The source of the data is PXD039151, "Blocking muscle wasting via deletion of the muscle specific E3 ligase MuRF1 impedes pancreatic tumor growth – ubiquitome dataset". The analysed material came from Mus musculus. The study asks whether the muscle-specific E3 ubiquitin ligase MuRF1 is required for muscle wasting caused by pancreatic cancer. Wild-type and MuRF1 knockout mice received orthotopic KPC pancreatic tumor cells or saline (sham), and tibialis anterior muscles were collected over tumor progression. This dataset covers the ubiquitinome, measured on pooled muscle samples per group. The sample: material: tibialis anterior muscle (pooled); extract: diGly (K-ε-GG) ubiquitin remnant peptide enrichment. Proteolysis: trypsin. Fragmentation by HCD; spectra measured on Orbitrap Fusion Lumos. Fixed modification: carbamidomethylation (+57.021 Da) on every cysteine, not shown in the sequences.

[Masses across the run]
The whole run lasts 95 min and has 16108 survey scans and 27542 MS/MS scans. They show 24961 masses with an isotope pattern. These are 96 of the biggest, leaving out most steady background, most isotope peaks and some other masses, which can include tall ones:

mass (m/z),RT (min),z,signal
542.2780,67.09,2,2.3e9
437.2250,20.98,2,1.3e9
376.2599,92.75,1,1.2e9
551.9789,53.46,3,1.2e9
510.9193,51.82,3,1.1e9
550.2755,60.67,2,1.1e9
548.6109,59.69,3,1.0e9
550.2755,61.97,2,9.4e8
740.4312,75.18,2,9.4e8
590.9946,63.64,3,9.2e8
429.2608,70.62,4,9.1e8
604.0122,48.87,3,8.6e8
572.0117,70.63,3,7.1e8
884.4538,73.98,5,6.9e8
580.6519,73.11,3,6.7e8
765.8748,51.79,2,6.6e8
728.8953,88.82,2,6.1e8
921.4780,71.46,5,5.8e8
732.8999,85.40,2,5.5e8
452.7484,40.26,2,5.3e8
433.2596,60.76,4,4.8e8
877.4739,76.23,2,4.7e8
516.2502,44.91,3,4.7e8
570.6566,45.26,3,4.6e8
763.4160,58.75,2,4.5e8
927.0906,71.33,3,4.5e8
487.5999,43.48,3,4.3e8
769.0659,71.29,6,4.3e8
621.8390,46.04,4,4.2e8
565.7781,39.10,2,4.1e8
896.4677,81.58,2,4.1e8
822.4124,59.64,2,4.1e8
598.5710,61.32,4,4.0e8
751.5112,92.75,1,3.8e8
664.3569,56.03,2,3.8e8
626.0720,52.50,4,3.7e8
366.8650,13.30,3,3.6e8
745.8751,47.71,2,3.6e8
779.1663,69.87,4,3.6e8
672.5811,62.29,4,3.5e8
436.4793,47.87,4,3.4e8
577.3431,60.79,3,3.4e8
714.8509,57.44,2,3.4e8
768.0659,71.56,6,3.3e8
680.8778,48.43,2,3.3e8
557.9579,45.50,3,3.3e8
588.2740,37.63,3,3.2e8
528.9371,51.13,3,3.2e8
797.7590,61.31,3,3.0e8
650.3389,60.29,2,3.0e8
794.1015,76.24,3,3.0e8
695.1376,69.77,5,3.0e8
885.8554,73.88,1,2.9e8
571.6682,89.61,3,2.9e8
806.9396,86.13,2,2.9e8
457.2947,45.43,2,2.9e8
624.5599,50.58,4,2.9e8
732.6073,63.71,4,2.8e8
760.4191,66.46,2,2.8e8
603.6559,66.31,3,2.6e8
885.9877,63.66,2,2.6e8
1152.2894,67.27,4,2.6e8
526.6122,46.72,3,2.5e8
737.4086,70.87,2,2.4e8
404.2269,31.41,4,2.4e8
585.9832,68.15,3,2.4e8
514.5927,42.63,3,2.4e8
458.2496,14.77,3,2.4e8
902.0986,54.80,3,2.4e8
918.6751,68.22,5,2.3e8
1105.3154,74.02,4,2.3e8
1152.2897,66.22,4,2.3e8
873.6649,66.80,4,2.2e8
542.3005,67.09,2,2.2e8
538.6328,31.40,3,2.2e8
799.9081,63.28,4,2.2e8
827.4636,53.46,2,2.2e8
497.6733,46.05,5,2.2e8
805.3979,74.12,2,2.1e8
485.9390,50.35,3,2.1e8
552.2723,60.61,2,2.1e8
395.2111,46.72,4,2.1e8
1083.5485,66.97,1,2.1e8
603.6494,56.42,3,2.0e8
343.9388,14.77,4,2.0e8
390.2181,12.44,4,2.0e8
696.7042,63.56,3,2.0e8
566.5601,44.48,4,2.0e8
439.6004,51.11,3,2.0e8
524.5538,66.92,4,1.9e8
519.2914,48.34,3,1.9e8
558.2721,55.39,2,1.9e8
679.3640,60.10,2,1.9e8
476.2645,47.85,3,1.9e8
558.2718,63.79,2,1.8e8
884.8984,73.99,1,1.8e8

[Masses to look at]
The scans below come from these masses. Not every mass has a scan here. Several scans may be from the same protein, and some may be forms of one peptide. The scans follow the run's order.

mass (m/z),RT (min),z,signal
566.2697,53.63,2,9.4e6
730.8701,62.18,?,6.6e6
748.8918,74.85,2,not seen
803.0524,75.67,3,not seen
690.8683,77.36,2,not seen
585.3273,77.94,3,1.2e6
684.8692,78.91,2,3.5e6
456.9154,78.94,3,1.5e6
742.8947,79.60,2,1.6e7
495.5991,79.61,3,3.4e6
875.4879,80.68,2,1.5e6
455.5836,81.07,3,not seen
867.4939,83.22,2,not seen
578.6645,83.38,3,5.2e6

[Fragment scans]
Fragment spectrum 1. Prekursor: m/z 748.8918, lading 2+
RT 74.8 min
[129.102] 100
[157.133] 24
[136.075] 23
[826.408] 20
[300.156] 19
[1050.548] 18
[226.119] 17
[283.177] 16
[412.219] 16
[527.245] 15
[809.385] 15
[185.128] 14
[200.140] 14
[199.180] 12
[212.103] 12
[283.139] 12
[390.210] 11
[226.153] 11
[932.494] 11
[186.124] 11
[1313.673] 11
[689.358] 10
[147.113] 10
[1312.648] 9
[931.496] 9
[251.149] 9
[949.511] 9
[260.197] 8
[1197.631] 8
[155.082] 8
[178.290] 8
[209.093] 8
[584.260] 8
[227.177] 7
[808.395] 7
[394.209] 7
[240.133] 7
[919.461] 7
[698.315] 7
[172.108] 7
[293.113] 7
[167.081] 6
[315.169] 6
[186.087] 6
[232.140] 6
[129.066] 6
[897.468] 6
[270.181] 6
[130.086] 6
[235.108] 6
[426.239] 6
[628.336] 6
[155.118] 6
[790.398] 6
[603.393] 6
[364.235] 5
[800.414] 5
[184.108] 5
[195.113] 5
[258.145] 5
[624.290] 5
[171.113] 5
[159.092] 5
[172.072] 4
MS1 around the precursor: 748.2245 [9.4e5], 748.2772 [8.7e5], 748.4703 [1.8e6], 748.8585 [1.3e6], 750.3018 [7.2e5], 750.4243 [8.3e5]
Interpretation: ALDFTQW[Dioxidation]LMVLK (0.85)
Source protein: Sarcoplasmic/endoplasmic reticulum calcium ATPase 1 (Atp2a1, Q8R429)
Peak assignments:
[129.102] 100 = y1-H2O+
[157.133] 24 = a2+
[136.075] 23 = none
[826.408] 20 = none
[300.156] 19 = b3+
[1050.548] 18 = y8+
[226.119] 17 = none
[283.177] 16 = none
[412.219] 16 = none
[527.245] 15 = none
[809.385] 15 = none
[185.128] 14 = b2+
[200.140] 14 = none
[199.180] 12 = none
[212.103] 12 = none
[283.139] 12 = none
[390.210] 11 = none
[226.153] 11 = none
[932.494] 11 = y7-NH3+
[186.124] 11 = none
[1313.673] 11 = none
[689.358] 10 = none
[147.113] 10 = y1+
[1312.648] 9 = y10+
[931.496] 9 = none
[251.149] 9 = none
[949.511] 9 = y7+
[260.197] 8 = y2+
[1197.631] 8 = y9+
[155.082] 8 = none
[178.290] 8 = none
[209.093] 8 = none
[584.260] 8 = none
[227.177] 7 = none
[808.395] 7 = none
[394.209] 7 = none
[240.133] 7 = none
[919.461] 7 = none
[698.315] 7 = none
[172.108] 7 = none
[293.113] 7 = none
[167.081] 6 = none
[315.169] 6 = none
[186.087] 6 = none
[232.140] 6 = none
[129.066] 6 = none
[897.468] 6 = none
[270.181] 6 = none
[130.086] 6 = y1-NH3+
[235.108] 6 = none
[426.239] 6 = none
[628.336] 6 = none
[155.118] 6 = none
[790.398] 6 = none
[603.393] 6 = y5+
[364.235] 5 = none
[800.414] 5 = none
[184.108] 5 = none
[195.113] 5 = none
[258.145] 5 = none
[624.290] 5 = none
[171.113] 5 = none
[159.092] 5 = W immonium
[172.072] 4 = none

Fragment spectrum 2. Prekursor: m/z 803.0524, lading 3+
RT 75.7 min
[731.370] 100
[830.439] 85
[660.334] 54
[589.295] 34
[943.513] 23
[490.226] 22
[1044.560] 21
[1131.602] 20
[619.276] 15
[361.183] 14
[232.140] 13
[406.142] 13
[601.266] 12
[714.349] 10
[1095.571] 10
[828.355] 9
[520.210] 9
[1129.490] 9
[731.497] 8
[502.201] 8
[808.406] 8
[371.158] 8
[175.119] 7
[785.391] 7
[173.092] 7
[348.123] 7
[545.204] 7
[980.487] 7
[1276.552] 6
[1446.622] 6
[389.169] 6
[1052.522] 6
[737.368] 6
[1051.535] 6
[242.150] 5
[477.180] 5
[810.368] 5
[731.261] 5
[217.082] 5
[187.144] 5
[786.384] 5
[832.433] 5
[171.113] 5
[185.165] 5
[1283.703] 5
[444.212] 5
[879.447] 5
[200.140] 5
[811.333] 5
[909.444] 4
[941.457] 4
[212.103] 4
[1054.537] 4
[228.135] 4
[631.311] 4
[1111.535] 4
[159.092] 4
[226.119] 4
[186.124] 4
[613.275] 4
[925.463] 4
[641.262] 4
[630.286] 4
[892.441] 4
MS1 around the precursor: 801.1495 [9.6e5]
Interpretation: unknown

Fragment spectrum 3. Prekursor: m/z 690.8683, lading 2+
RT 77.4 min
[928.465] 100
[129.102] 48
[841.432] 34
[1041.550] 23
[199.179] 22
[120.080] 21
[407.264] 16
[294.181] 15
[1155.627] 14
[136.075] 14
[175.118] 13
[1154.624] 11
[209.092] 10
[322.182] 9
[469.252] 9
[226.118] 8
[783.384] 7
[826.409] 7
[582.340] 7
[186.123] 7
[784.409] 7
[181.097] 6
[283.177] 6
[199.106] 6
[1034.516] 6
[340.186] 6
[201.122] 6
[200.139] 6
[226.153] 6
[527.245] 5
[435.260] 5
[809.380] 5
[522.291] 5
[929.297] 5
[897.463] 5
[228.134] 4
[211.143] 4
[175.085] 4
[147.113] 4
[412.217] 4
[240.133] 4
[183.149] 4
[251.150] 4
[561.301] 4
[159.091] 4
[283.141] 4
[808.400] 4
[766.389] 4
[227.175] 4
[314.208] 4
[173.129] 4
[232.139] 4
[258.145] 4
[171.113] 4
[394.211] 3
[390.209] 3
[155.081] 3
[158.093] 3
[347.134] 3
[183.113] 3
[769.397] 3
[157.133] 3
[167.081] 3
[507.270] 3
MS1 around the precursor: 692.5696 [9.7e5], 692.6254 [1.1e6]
Interpretation: EPLISGW[Oxidation]LFFR (0.90)
Source protein: Sarcoplasmic/endoplasmic reticulum calcium ATPase 1 (Atp2a1, Q8R429) (or a close relative)
Peak assignments:
[928.465] 100 = y7+
[129.102] 48 = none
[841.432] 34 = y6+
[1041.550] 23 = y8+
[199.179] 22 = LI-CO internal
[120.080] 21 = F immonium
[407.264] 16 = none
[294.181] 15 = none
[1155.627] 14 = y9+ iso1
[136.075] 14 = none
[175.118] 13 = y1+
[1154.624] 11 = y9+
[209.092] 10 = b2-H2O+
[322.182] 9 = y2+
[469.252] 9 = y3+
[226.118] 8 = none
[783.384] 7 = none
[826.409] 7 = none
[582.340] 7 = y4+
[186.123] 7 = none
[784.409] 7 = y5+
[181.097] 6 = none
[283.177] 6 = none
[199.106] 6 = a2+
[1034.516] 6 = none
[340.186] 6 = b3+
[201.122] 6 = IS internal
[200.139] 6 = none
[226.153] 6 = none
[527.245] 5 = none
[435.260] 5 = b4-H2O+
[809.380] 5 = none
[522.291] 5 = b5-H2O+
[929.297] 5 = none
[897.463] 5 = none
[228.134] 4 = none
[211.143] 4 = PL internal
[175.085] 4 = none
[147.113] 4 = none
[412.217] 4 = none
[240.133] 4 = ISG-H2O internal
[183.149] 4 = PL-CO internal
[251.150] 4 = none
[561.301] 4 = none
[159.091] 4 = W immonium
[283.141] 4 = none
[808.400] 4 = none
[766.389] 4 = none
[227.175] 4 = LI internal
[314.208] 4 = LIS internal
[173.129] 4 = IS-CO internal
[232.139] 4 = none
[258.145] 4 = ISG internal
[171.113] 4 = none
[394.211] 3 = none
[390.209] 3 = none
[155.081] 3 = none
[158.093] 3 = y1-NH3+
[347.134] 3 = SGW[Oxidation] internal
[183.113] 3 = IS-H2O internal
[769.397] 3 = none
[157.133] 3 = none
[167.081] 3 = none
[507.270] 3 = none

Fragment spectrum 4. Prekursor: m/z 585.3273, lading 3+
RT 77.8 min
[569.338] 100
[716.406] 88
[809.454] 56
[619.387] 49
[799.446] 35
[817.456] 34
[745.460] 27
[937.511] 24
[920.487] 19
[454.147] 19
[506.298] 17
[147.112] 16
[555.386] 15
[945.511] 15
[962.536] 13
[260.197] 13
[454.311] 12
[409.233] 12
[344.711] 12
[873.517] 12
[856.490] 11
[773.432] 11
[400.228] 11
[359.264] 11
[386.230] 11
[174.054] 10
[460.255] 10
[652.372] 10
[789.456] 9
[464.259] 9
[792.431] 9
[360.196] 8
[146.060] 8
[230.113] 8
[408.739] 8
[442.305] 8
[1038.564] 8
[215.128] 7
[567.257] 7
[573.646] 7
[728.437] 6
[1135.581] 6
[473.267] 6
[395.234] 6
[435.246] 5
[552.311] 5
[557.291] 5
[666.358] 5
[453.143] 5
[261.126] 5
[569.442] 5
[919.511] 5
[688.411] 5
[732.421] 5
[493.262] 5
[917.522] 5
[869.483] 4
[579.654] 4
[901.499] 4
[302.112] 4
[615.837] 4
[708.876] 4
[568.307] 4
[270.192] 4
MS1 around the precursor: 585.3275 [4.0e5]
Interpretation: LRALDFTQW[Trp->Kynurenin]LM[Oxidation]VLK (0.90)
Source protein: Sarcoplasmic/endoplasmic reticulum calcium ATPase 1 (Atp2a1, Q8R429)
Peak assignments:
[569.338] 100 = b5+
[716.406] 88 = b6+
[809.454] 56 = y6+
[619.387] 49 = y5+
[799.446] 35 = b7-H2O+
[817.456] 34 = b7+
[745.460] 27 = y6-CH4SO+
[937.511] 24 = y7+
[920.487] 19 = y7-NH3+
[454.147] 19 = none
[506.298] 17 = y4+
[147.112] 16 = y1+
[555.386] 15 = y5-CH4SO+
[945.511] 15 = b8+
[962.536] 13 = none
[260.197] 13 = y2+
[454.311] 12 = b4+
[409.233] 12 = b7++
[344.711] 12 = none
[873.517] 12 = y7-CH4SO+
[856.490] 11 = none
[773.432] 11 = none
[400.228] 11 = b7-H2O++
[359.264] 11 = y3+
[386.230] 11 = none
[174.054] 10 = none
[460.255] 10 = none
[652.372] 10 = none
[789.456] 9 = a7+
[464.259] 9 = b8-H2O++
[792.431] 9 = y6-NH3+
[360.196] 8 = LM[Oxidation]V internal
[146.060] 8 = none
[230.113] 8 = TQ internal
[408.739] 8 = none
[442.305] 8 = none
[1038.564] 8 = y8+
[215.128] 7 = none
[567.257] 7 = FTQW[Trp->Kynurenin] internal
[573.646] 7 = none
[728.437] 6 = none
[1135.581] 6 = b9+
[473.267] 6 = b8++
[395.234] 6 = none
[435.246] 5 = none
[552.311] 5 = b5-NH3+
[557.291] 5 = none
[666.358] 5 = none
[453.143] 5 = none
[261.126] 5 = LM[Oxidation] internal
[569.442] 5 = none
[919.511] 5 = none
[688.411] 5 = a6+
[732.421] 5 = none
[493.262] 5 = none
[917.522] 5 = a8+
[869.483] 4 = none
[579.654] 4 = prec-NH3+++
[901.499] 4 = none
[302.112] 4 = none
[615.837] 4 = b10-H2O++
[708.876] 4 = none
[568.307] 4 = none
[270.192] 4 = b2+

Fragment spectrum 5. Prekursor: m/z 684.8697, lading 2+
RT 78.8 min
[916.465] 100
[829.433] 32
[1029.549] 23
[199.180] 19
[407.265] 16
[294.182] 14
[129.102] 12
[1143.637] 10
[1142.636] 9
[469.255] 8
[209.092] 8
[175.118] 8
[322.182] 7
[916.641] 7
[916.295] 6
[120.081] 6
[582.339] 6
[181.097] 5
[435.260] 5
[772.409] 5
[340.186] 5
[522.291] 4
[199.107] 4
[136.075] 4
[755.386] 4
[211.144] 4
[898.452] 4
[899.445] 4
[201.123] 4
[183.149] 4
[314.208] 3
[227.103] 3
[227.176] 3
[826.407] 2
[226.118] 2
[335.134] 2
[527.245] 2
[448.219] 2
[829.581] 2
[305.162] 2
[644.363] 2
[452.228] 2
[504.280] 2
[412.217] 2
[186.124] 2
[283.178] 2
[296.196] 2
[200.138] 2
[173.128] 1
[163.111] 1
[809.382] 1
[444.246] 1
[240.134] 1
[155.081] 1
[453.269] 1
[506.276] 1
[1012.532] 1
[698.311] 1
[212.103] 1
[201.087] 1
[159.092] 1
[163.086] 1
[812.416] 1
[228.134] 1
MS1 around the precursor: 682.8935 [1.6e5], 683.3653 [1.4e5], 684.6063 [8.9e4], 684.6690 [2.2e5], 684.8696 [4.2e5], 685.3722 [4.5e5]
Compared with scan 3, this peptide measures about 12.00 Da lighter. Shared peaks include scan 3's b3+, y1+, y3+ and y4+. Moved by the same mass: scan 3's y5+ to 772.409, y6+ to 829.433, y7+ to 916.465, y8+ to 1029.549, y9+ to 1142.636.
Interpretation: EPLISGW[Trp->Kynurenin]LFFR (0.90)
Source protein: Sarcoplasmic/endoplasmic reticulum calcium ATPase 1 (Atp2a1, Q8R429) (or a close relative)
Peak assignments:
[916.465] 100 = y7+
[829.433] 32 = y6+
[1029.549] 23 = y8+
[199.180] 19 = LI-CO internal
[407.265] 16 = none
[294.182] 14 = none
[129.102] 12 = none
[1143.637] 10 = y9+ iso1
[1142.636] 9 = y9+
[469.255] 8 = y3+
[209.092] 8 = b2-H2O+
[175.118] 8 = y1+
[322.182] 7 = none
[916.641] 7 = none
[916.295] 6 = none
[120.081] 6 = F immonium
[582.339] 6 = y4+
[181.097] 5 = none
[435.260] 5 = b4-H2O+
[772.409] 5 = y5+
[340.186] 5 = b3+
[522.291] 4 = b5-H2O+
[199.107] 4 = a2+
[136.075] 4 = none
[755.386] 4 = y5-NH3+
[211.144] 4 = PL internal
[898.452] 4 = y7-H2O+
[899.445] 4 = y7-NH3+
[201.123] 4 = IS internal
[183.149] 4 = PL-CO internal
[314.208] 3 = LIS internal
[227.103] 3 = b2+
[227.176] 3 = LI internal
[826.407] 2 = none
[226.118] 2 = none
[335.134] 2 = SGW[Trp->Kynurenin] internal
[527.245] 2 = none
[448.219] 2 = ISGW[Trp->Kynurenin] internal
[829.581] 2 = none
[305.162] 2 = y2-NH3+
[644.363] 2 = none
[452.228] 2 = y3-NH3+
[504.280] 2 = none
[412.217] 2 = none
[186.124] 2 = none
[283.178] 2 = none
[296.196] 2 = LIS-H2O internal
[200.138] 2 = none
[173.128] 1 = IS-CO internal
[163.111] 1 = none
[809.382] 1 = none
[444.246] 1 = none
[240.134] 1 = none
[155.081] 1 = none
[453.269] 1 = b4+
[506.276] 1 = y8-H2O++
[1012.532] 1 = y8-NH3+
[698.311] 1 = none
[212.103] 1 = none
[201.087] 1 = none
[159.092] 1 = W immonium
[163.086] 1 = none
[812.416] 1 = none
[228.134] 1 = none

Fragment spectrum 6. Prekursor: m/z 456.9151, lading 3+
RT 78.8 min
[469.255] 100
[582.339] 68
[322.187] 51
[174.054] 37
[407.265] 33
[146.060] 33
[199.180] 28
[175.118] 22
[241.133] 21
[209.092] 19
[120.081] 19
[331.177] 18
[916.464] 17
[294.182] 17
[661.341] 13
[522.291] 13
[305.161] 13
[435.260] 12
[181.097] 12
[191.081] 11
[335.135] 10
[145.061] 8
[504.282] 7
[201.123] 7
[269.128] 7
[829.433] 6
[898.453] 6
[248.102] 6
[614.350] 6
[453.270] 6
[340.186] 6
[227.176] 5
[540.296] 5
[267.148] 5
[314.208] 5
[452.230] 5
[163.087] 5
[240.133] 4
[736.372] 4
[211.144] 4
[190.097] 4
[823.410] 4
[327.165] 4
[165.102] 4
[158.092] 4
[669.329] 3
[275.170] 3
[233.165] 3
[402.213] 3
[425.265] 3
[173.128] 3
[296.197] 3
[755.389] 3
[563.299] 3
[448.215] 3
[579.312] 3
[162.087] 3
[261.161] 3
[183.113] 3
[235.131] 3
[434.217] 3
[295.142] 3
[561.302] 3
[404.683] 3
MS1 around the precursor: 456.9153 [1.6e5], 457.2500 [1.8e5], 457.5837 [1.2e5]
Same neutral mass as scan 5, in a different charge state and at about the same time. Shared peaks include scan 5's b3+, b4+, y1+, y3+, y4+, y6+ and y7+.
Interpretation: EPLISGW[Trp->Kynurenin]LFFR (0.90)
Source protein: Sarcoplasmic/endoplasmic reticulum calcium ATPase 1 (Atp2a1, Q8R429) (or a close relative)
Peak assignments:
[469.255] 100 = y3+
[582.339] 68 = y4+
[322.187] 51 = y2+
[174.054] 37 = none
[407.265] 33 = none
[146.060] 33 = none
[199.180] 28 = LI-CO internal
[175.118] 22 = y1+
[241.133] 21 = none
[209.092] 19 = b2-H2O+
[120.081] 19 = F immonium
[331.177] 18 = none
[916.464] 17 = y7+
[294.182] 17 = none
[661.341] 13 = none
[522.291] 13 = b5-H2O+
[305.161] 13 = y2-NH3+
[435.260] 12 = b4-H2O+
[181.097] 12 = none
[191.081] 11 = none
[335.135] 10 = SGW[Trp->Kynurenin] internal
[145.061] 8 = SG internal
[504.282] 7 = none
[201.123] 7 = IS internal
[269.128] 7 = none
[829.433] 6 = y6+
[898.453] 6 = y7-H2O+
[248.102] 6 = GW[Trp->Kynurenin] internal
[614.350] 6 = none
[453.270] 6 = b4+
[340.186] 6 = b3+
[227.176] 5 = LI internal
[540.296] 5 = b5+
[267.148] 5 = FF-CO internal
[314.208] 5 = LIS internal
[452.230] 5 = y3-NH3+
[163.087] 5 = none
[240.133] 4 = none
[736.372] 4 = none
[211.144] 4 = PL internal
[190.097] 4 = none
[823.410] 4 = none
[327.165] 4 = none
[165.102] 4 = none
[158.092] 4 = y1-NH3+
[669.329] 3 = none
[275.170] 3 = none
[233.165] 3 = LF-CO internal
[402.213] 3 = none
[425.265] 3 = none
[173.128] 3 = IS-CO internal
[296.197] 3 = LIS-H2O internal
[755.389] 3 = y5-NH3+
[563.299] 3 = none
[448.215] 3 = ISGW[Trp->Kynurenin] internal
[579.312] 3 = b6-H2O+
[162.087] 3 = none
[261.161] 3 = LF internal
[183.113] 3 = IS-H2O internal
[235.131] 3 = y3++
[434.217] 3 = none
[295.142] 3 = FF internal
[561.302] 3 = none
[404.683] 3 = none

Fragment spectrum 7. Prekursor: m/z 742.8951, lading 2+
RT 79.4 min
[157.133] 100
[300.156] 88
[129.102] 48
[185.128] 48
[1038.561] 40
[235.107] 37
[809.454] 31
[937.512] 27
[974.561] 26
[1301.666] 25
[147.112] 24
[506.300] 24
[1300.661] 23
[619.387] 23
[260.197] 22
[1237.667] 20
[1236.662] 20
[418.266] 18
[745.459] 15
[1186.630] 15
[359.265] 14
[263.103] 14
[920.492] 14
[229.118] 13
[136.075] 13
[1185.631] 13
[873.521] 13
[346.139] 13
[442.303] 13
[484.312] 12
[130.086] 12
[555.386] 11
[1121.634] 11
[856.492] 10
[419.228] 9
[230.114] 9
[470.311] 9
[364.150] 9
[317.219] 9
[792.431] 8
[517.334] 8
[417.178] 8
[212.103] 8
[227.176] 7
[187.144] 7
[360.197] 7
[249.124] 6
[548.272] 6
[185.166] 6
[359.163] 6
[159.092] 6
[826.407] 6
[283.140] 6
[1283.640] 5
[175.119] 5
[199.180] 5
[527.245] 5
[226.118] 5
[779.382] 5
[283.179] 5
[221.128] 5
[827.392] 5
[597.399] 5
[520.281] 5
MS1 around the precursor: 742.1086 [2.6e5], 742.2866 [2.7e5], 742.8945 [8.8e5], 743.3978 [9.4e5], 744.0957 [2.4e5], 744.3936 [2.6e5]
Compared with scan 4, the neutral mass is about 269.18 Da lighter. Recurring here: that scan's y1+, y2+, y3+, y4+, y5+, y6+, y7+ and y8+. Moved by the same mass: scan 4's b4+ to 185.128 (b2+ here), b5+ to 300.156 (b3+ here), b7+ to 548.272 (b5+ here).
Interpretation: ALDFTQW[Trp->Kynurenin]LM[Oxidation]VLK (0.90)
Source protein: Sarcoplasmic/endoplasmic reticulum calcium ATPase 1 (Atp2a1, Q8R429)
Peak assignments:
[157.133] 100 = a2+
[300.156] 88 = b3+
[129.102] 48 = y1-H2O+
[185.128] 48 = b2+
[1038.561] 40 = y8+
[235.107] 37 = DF-CO internal
[809.454] 31 = y6+
[937.512] 27 = y7+
[974.561] 26 = y8-CH4SO+
[1301.666] 25 = y10+ iso1
[147.112] 24 = y1+
[506.300] 24 = y4+
[1300.661] 23 = y10+
[619.387] 23 = y5+
[260.197] 22 = y2+
[1237.667] 20 = y10-CH4SO+ iso1
[1236.662] 20 = y10-CH4SO+
[418.266] 18 = none
[745.459] 15 = y6-CH4SO+
[1186.630] 15 = y9+ iso1
[359.265] 14 = y3+
[263.103] 14 = DF internal
[920.492] 14 = y7-NH3+
[229.118] 13 = LD internal
[136.075] 13 = none
[1185.631] 13 = y9+
[873.521] 13 = y7-CH4SO+
[346.139] 13 = DFT-H2O internal
[442.303] 13 = y4-CH4SO+
[484.312] 12 = none
[130.086] 12 = y1-NH3+
[555.386] 11 = y5-CH4SO+
[1121.634] 11 = y9-CH4SO+
[856.492] 10 = none
[419.228] 9 = none
[230.114] 9 = TQ internal
[470.311] 9 = none
[364.150] 9 = DFT internal
[317.219] 9 = none
[792.431] 8 = y6-NH3+
[517.334] 8 = none
[417.178] 8 = none
[212.103] 8 = TQ-H2O internal
[227.176] 7 = none
[187.144] 7 = none
[360.197] 7 = LM[Oxidation]V internal
[249.124] 6 = FT internal
[548.272] 6 = b5+
[185.166] 6 = none
[359.163] 6 = none
[159.092] 6 = W immonium
[826.407] 6 = none
[283.140] 6 = none
[1283.640] 5 = y10-NH3+
[175.119] 5 = none
[199.180] 5 = none
[527.245] 5 = none
[226.118] 5 = none
[779.382] 5 = none
[283.179] 5 = none
[221.128] 5 = FT-CO internal
[827.392] 5 = none
[597.399] 5 = none
[520.281] 5 = none

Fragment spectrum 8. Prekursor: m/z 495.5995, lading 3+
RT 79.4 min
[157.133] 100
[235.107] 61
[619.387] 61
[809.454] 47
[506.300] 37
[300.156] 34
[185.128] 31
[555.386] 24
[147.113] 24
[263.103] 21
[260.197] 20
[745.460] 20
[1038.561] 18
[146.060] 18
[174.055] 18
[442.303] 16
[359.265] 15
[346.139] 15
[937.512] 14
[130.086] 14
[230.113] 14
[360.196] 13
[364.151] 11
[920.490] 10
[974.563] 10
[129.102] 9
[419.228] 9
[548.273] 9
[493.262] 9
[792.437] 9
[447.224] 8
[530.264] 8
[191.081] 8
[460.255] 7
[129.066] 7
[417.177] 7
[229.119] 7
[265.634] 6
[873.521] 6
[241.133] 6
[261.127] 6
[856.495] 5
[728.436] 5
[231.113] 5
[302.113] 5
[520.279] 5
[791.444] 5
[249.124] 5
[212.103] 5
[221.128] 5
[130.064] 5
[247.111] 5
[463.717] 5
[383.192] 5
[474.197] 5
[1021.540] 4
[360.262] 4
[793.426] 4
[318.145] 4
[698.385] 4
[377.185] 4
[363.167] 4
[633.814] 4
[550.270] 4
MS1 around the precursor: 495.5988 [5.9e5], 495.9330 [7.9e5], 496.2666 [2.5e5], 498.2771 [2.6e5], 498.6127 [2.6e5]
The same neutral mass as scan 7, in a different charge state and at about the same time. The peaks in common include that scan's y1+, y2+, y3+, y4+, y5+, y6+, y7+ and y8+.
Interpretation: ALDFTQW[Trp->Kynurenin]LM[Oxidation]VLK (0.90)
Source protein: Sarcoplasmic/endoplasmic reticulum calcium ATPase 1 (Atp2a1, Q8R429)
Peak assignments:
[157.133] 100 = a2+
[235.107] 61 = DF-CO internal
[619.387] 61 = y5+
[809.454] 47 = y6+
[506.300] 37 = y4+
[300.156] 34 = b3+
[185.128] 31 = b2+
[555.386] 24 = y5-CH4SO+
[147.113] 24 = y1+
[263.103] 21 = DF internal
[260.197] 20 = y2+
[745.460] 20 = y6-CH4SO+
[1038.561] 18 = y8+
[146.060] 18 = none
[174.055] 18 = none
[442.303] 16 = y4-CH4SO+
[359.265] 15 = y3+
[346.139] 15 = DFT-H2O internal
[937.512] 14 = y7+
[130.086] 14 = y1-NH3+
[230.113] 14 = TQ internal
[360.196] 13 = LM[Oxidation]V internal
[364.151] 11 = DFT internal
[920.490] 10 = y7-NH3+
[974.563] 10 = y8-CH4SO+
[129.102] 9 = y1-H2O+
[419.228] 9 = a4+
[548.273] 9 = b5+
[493.262] 9 = none
[792.437] 9 = y6-NH3+
[447.224] 8 = b4+
[530.264] 8 = b5-H2O+
[191.081] 8 = none
[460.255] 7 = none
[129.066] 7 = none
[417.177] 7 = none
[229.119] 7 = LD internal
[265.634] 6 = none
[873.521] 6 = y7-CH4SO+
[241.133] 6 = none
[261.127] 6 = LM[Oxidation] internal
[856.495] 5 = none
[728.436] 5 = none
[231.113] 5 = FT-H2O internal
[302.113] 5 = none
[520.279] 5 = a5+
[791.444] 5 = none
[249.124] 5 = FT internal
[212.103] 5 = TQ-H2O internal
[221.128] 5 = FT-CO internal
[130.064] 5 = none
[247.111] 5 = M[Oxidation]V internal
[463.717] 5 = none
[383.192] 5 = none
[474.197] 5 = none
[1021.540] 4 = y8-NH3+
[360.262] 4 = none
[793.426] 4 = none
[318.145] 4 = none
[698.385] 4 = none
[377.185] 4 = FTQ internal
[363.167] 4 = none
[633.814] 4 = none
[550.270] 4 = W[Trp->Kynurenin]LM[Oxidation]V internal

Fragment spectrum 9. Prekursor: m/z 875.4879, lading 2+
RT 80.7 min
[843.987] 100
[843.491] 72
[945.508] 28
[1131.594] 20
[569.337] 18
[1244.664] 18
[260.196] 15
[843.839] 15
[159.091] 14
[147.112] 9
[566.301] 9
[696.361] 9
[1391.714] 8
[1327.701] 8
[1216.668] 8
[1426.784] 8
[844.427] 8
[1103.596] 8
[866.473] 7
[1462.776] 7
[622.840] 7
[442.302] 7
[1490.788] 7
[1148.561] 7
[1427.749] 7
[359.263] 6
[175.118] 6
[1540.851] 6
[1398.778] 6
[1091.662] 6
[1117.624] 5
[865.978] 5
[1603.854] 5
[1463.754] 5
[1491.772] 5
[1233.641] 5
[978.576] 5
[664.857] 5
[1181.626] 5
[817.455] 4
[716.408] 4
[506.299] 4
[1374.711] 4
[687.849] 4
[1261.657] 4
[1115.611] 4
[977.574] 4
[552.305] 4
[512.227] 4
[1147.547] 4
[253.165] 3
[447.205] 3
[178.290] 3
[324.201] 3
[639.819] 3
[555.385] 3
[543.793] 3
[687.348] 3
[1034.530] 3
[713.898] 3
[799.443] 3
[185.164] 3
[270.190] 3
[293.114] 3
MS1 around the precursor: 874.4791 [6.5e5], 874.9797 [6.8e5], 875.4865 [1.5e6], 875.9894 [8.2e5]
Against scan 4, the neutral mass is about 4.00 Da lighter. Shared peaks include scan 4's b5+, b6+, b7+, b8+, y1+, y2+, y3+ and y4+. Moved by the same mass: that scan's b9+ to 1131.594.
Interpretation: LRALDFTQWLM[Oxidation]VLK (0.99)
Source protein: Sarcoplasmic/endoplasmic reticulum calcium ATPase 1 (Atp2a1, Q8R429)
Peak assignments:
[843.987] 100 = prec-CH4SO++ iso1
[843.491] 72 = prec-CH4SO++
[945.508] 28 = b8+
[1131.594] 20 = b9+
[569.337] 18 = b5+
[1244.664] 18 = b10+
[260.196] 15 = y2+
[843.839] 15 = none
[159.091] 14 = W immonium
[147.112] 9 = y1+
[566.301] 9 = b9++
[696.361] 9 = b11++
[1391.714] 8 = b11+
[1327.701] 8 = none
[1216.668] 8 = none
[1426.784] 8 = b12-CH4SO+
[844.427] 8 = none
[1103.596] 8 = a9+
[866.473] 7 = prec-H2O++
[1462.776] 7 = y12-H2O+
[622.840] 7 = b10++
[442.302] 7 = y4-CH4SO+
[1490.788] 7 = b12+
[1148.561] 7 = none
[1427.749] 7 = none
[359.263] 6 = y3+
[175.118] 6 = none
[1540.851] 6 = none
[1398.778] 6 = none
[1091.662] 6 = none
[1117.624] 5 = none
[865.978] 5 = none
[1603.854] 5 = b13+
[1463.754] 5 = y12-NH3+
[1491.772] 5 = none
[1233.641] 5 = none
[978.576] 5 = none
[664.857] 5 = none
[1181.626] 5 = y9+
[817.455] 4 = b7+
[716.408] 4 = b6+
[506.299] 4 = y4+
[1374.711] 4 = none
[687.849] 4 = b11-NH3++
[1261.657] 4 = none
[1115.611] 4 = none
[977.574] 4 = none
[552.305] 4 = b5-NH3+
[512.227] 4 = none
[1147.547] 4 = none
[253.165] 3 = b2-NH3+
[447.205] 3 = WLM[Oxidation] internal
[178.290] 3 = none
[324.201] 3 = b3-NH3+
[639.819] 3 = y10-H2O++
[555.385] 3 = y5-CH4SO+
[543.793] 3 = none
[687.348] 3 = b11-H2O++
[1034.530] 3 = none
[713.898] 3 = none
[799.443] 3 = b7-H2O+
[185.164] 3 = none
[270.190] 3 = b2+
[293.114] 3 = none

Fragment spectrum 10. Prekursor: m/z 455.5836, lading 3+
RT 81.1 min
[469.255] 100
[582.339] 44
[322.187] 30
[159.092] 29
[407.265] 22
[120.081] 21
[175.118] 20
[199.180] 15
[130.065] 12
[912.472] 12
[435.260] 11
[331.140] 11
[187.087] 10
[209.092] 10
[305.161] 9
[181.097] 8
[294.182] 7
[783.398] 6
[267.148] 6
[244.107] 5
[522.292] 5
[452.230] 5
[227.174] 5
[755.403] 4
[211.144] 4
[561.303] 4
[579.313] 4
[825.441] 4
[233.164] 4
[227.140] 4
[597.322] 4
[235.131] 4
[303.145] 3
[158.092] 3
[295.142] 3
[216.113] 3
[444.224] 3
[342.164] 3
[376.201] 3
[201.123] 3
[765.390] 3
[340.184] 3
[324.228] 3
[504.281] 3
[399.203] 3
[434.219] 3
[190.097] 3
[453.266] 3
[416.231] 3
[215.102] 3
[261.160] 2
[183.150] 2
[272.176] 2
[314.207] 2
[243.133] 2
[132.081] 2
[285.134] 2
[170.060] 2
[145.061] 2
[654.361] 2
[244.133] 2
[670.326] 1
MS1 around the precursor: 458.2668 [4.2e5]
Compared with scan 6, the neutral mass is about 3.99 Da lighter. Shared peaks include that scan's b3+, b4+, y1+, y2+, y3+, y3++ and y4+. Shifted by that mass: that scan's y6+ to 825.441, y7+ to 912.472.
Interpretation: EPLISGWLFFR (0.99)
Source protein: Sarcoplasmic/endoplasmic reticulum calcium ATPase 1 (Atp2a1, Q8R429) (or a close relative)
Peak assignments:
[469.255] 100 = y3+
[582.339] 44 = y4+
[322.187] 30 = y2+
[159.092] 29 = W immonium
[407.265] 22 = none
[120.081] 21 = F immonium
[175.118] 20 = y1+
[199.180] 15 = LI-CO internal
[130.065] 12 = none
[912.472] 12 = y7+
[435.260] 11 = b4-H2O+
[331.140] 11 = SGW internal
[187.087] 10 = none
[209.092] 10 = b2-H2O+
[305.161] 9 = y2-NH3+
[181.097] 8 = none
[294.182] 7 = none
[783.398] 6 = b7+
[267.148] 6 = FF-CO internal
[244.107] 5 = GW internal
[522.292] 5 = b5-H2O+
[452.230] 5 = y3-NH3+
[227.174] 5 = LI internal
[755.403] 4 = a7+
[211.144] 4 = PL internal
[561.303] 4 = y9-NH3++
[579.313] 4 = b6-H2O+
[825.441] 4 = y6+
[233.164] 4 = LF-CO internal
[227.140] 4 = none
[597.322] 4 = b6+
[235.131] 4 = y3++
[303.145] 3 = none
[158.092] 3 = y1-NH3+
[295.142] 3 = FF internal
[216.113] 3 = GW-CO internal
[444.224] 3 = ISGW internal
[342.164] 3 = none
[376.201] 3 = y5-NH3++
[201.123] 3 = IS internal
[765.390] 3 = b7-H2O+
[340.184] 3 = b3+
[324.228] 3 = PLI internal
[504.281] 3 = y8-H2O++
[399.203] 3 = none
[434.219] 3 = none
[190.097] 3 = none
[453.266] 3 = b4+
[416.231] 3 = none
[215.102] 3 = none
[261.160] 2 = LF internal
[183.150] 2 = PL-CO internal
[272.176] 2 = none
[314.207] 2 = LIS internal
[243.133] 2 = none
[132.081] 2 = none
[285.134] 2 = none
[170.060] 2 = none
[145.061] 2 = SG internal
[654.361] 2 = PLISGW internal
[244.133] 2 = none
[670.326] 1 = none

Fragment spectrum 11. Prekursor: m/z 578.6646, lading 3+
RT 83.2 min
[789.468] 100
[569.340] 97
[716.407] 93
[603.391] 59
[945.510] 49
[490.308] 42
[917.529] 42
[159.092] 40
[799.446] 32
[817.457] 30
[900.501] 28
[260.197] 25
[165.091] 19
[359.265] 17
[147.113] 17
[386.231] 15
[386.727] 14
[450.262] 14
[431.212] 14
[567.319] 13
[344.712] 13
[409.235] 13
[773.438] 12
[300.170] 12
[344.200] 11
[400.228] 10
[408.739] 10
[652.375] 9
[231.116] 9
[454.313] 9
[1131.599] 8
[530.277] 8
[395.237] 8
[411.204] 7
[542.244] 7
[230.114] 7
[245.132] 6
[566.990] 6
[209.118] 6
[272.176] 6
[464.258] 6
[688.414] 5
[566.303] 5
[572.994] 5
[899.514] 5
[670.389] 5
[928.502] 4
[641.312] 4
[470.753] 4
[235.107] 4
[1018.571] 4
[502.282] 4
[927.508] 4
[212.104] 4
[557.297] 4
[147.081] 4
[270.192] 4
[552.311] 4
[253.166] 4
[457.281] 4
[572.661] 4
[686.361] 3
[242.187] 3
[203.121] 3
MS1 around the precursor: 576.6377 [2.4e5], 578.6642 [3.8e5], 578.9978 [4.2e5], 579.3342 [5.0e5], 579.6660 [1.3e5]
Compared with scan 9, the neutral mass is about 15.99 Da lighter. Shared peaks include that scan's b6+, b7+, b8+, b9+, b9++, y1+, y2+ and y3+. Shifted by that mass: scan 9's y4+ to 490.308.
Interpretation: LRALDFTQWLMVLK (0.99)
Source protein: Sarcoplasmic/endoplasmic reticulum calcium ATPase 1 (Atp2a1, Q8R429)
Peak assignments:
[789.468] 100 = y6+
[569.340] 97 = b5+
[716.407] 93 = b6+
[603.391] 59 = y5+
[945.510] 49 = b8+
[490.308] 42 = y4+
[917.529] 42 = y7+
[159.092] 40 = W immonium
[799.446] 32 = b7-H2O+
[817.457] 30 = b7+
[900.501] 28 = y7-NH3+
[260.197] 25 = y2+
[165.091] 19 = none
[359.265] 17 = y3+
[147.113] 17 = y1+
[386.231] 15 = none
[386.727] 14 = y6-NH3++
[450.262] 14 = none
[431.212] 14 = WLM internal
[567.319] 13 = none
[344.712] 13 = none
[409.235] 13 = b7++
[773.438] 12 = none
[300.170] 12 = WL internal
[344.200] 11 = LMV internal
[400.228] 10 = b7-H2O++
[408.739] 10 = none
[652.375] 9 = none
[231.116] 9 = MV internal
[454.313] 9 = b4+
[1131.599] 8 = b9+
[530.277] 8 = WLMV internal
[395.237] 8 = y6++
[411.204] 7 = none
[542.244] 7 = none
[230.114] 7 = TQ internal
[245.132] 6 = LM internal
[566.990] 6 = none
[209.118] 6 = none
[272.176] 6 = WL-CO internal
[464.258] 6 = b8-H2O++
[688.414] 5 = a6+
[566.303] 5 = b9++
[572.994] 5 = prec-NH3+++
[899.514] 5 = none
[670.389] 5 = none
[928.502] 4 = none
[641.312] 4 = none
[470.753] 4 = none
[235.107] 4 = none
[1018.571] 4 = y8+
[502.282] 4 = none
[927.508] 4 = b8-H2O+
[212.104] 4 = TQ-H2O internal
[557.297] 4 = b9-H2O++
[147.081] 4 = none
[270.192] 4 = b2+
[552.311] 4 = b5-NH3+
[253.166] 4 = b2-NH3+
[457.281] 4 = LMVL internal
[572.661] 4 = prec-H2O+++
[686.361] 3 = none
[242.187] 3 = y2-H2O+
[203.121] 3 = MV-CO internal

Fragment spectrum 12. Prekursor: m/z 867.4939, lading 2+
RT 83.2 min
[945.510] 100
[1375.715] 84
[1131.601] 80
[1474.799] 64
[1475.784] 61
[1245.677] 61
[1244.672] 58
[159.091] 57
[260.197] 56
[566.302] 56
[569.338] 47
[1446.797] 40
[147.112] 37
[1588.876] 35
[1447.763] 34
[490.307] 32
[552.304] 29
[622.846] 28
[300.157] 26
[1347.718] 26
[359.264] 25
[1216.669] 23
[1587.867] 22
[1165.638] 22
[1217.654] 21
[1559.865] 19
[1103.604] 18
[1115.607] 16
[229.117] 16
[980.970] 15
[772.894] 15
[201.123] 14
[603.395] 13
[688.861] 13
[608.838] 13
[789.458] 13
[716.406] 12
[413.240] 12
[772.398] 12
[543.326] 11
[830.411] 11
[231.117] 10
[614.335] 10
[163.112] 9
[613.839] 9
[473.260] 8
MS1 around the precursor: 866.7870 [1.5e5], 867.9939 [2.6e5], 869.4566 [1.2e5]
Same neutral mass as scan 11, in a different charge state and at about the same time. The peaks in common include that scan's b9+, b9++, y1+, y2+, y3+, y4+, y5+ and y6+.
Interpretation: LRALDFTQWLMVLK (0.99)
Source protein: Sarcoplasmic/endoplasmic reticulum calcium ATPase 1 (Atp2a1, Q8R429)
Peak assignments:
[945.510] 100 = b8+
[1375.715] 84 = b11+
[1131.601] 80 = b9+
[1474.799] 64 = b12+
[1475.784] 61 = none
[1245.677] 61 = b10+ iso1
[1244.672] 58 = b10+
[159.091] 57 = W immonium
[260.197] 56 = y2+
[566.302] 56 = b9++
[569.338] 47 = b5+
[1446.797] 40 = y12-H2O+
[147.112] 37 = y1+
[1588.876] 35 = b13+ iso1
[1447.763] 34 = y12-NH3+
[490.307] 32 = y4+
[552.304] 29 = b5-NH3+
[622.846] 28 = b10++
[300.157] 26 = ALD internal
[1347.718] 26 = a11+
[359.264] 25 = y3+
[1216.669] 23 = none
[1587.867] 22 = b13+
[1165.638] 22 = y9+
[1217.654] 21 = none
[1559.865] 19 = a13+
[1103.604] 18 = a9+
[1115.607] 16 = none
[229.117] 16 = LD internal
[980.970] 15 = none
[772.894] 15 = none
[201.123] 14 = LD-CO internal
[603.395] 13 = y5+
[688.861] 13 = y11-NH3++
[608.838] 13 = none
[789.458] 13 = y6+
[716.406] 12 = b6+
[413.240] 12 = none
[772.398] 12 = none
[543.326] 11 = none
[830.411] 11 = none
[231.117] 10 = MV internal
[614.335] 10 = b10-NH3++
[163.112] 9 = none
[613.839] 9 = b10-H2O++
[473.260] 8 = b8++

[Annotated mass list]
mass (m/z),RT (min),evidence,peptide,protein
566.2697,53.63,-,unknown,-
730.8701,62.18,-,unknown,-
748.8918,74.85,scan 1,ALDFTQW[Dioxidation]LMVLK,Atp2a1
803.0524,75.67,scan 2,unknown,-
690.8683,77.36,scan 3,EPLISGW[Oxidation]LFFR,Atp2a1 (or a close relative)
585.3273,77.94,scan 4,LRALDFTQW[Trp->Kynurenin]LM[Oxidation]VLK,Atp2a1
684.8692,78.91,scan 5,EPLISGW[Trp->Kynurenin]LFFR,Atp2a1 (or a close relative)
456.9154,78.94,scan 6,EPLISGW[Trp->Kynurenin]LFFR,Atp2a1 (or a close relative)
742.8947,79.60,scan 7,ALDFTQW[Trp->Kynurenin]LM[Oxidation]VLK,Atp2a1
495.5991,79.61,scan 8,ALDFTQW[Trp->Kynurenin]LM[Oxidation]VLK,Atp2a1
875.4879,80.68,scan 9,LRALDFTQWLM[Oxidation]VLK,Atp2a1
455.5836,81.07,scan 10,EPLISGWLFFR,Atp2a1 (or a close relative)
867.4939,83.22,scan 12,LRALDFTQWLMVLK,Atp2a1
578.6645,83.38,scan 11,LRALDFTQWLMVLK,Atp2a1

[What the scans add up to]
- Scans 1, 3, 4, 5, 6, 7, 8, 9, 10, 11 and 12: 3 peptides of Sarcoplasmic/endoplasmic reticulum calcium ATPase 1 (Atp2a1, Q8R429). These scans cover residues 826-836 and 959-972 of its 994 residues. 1 of the peptides could also come from a close relative.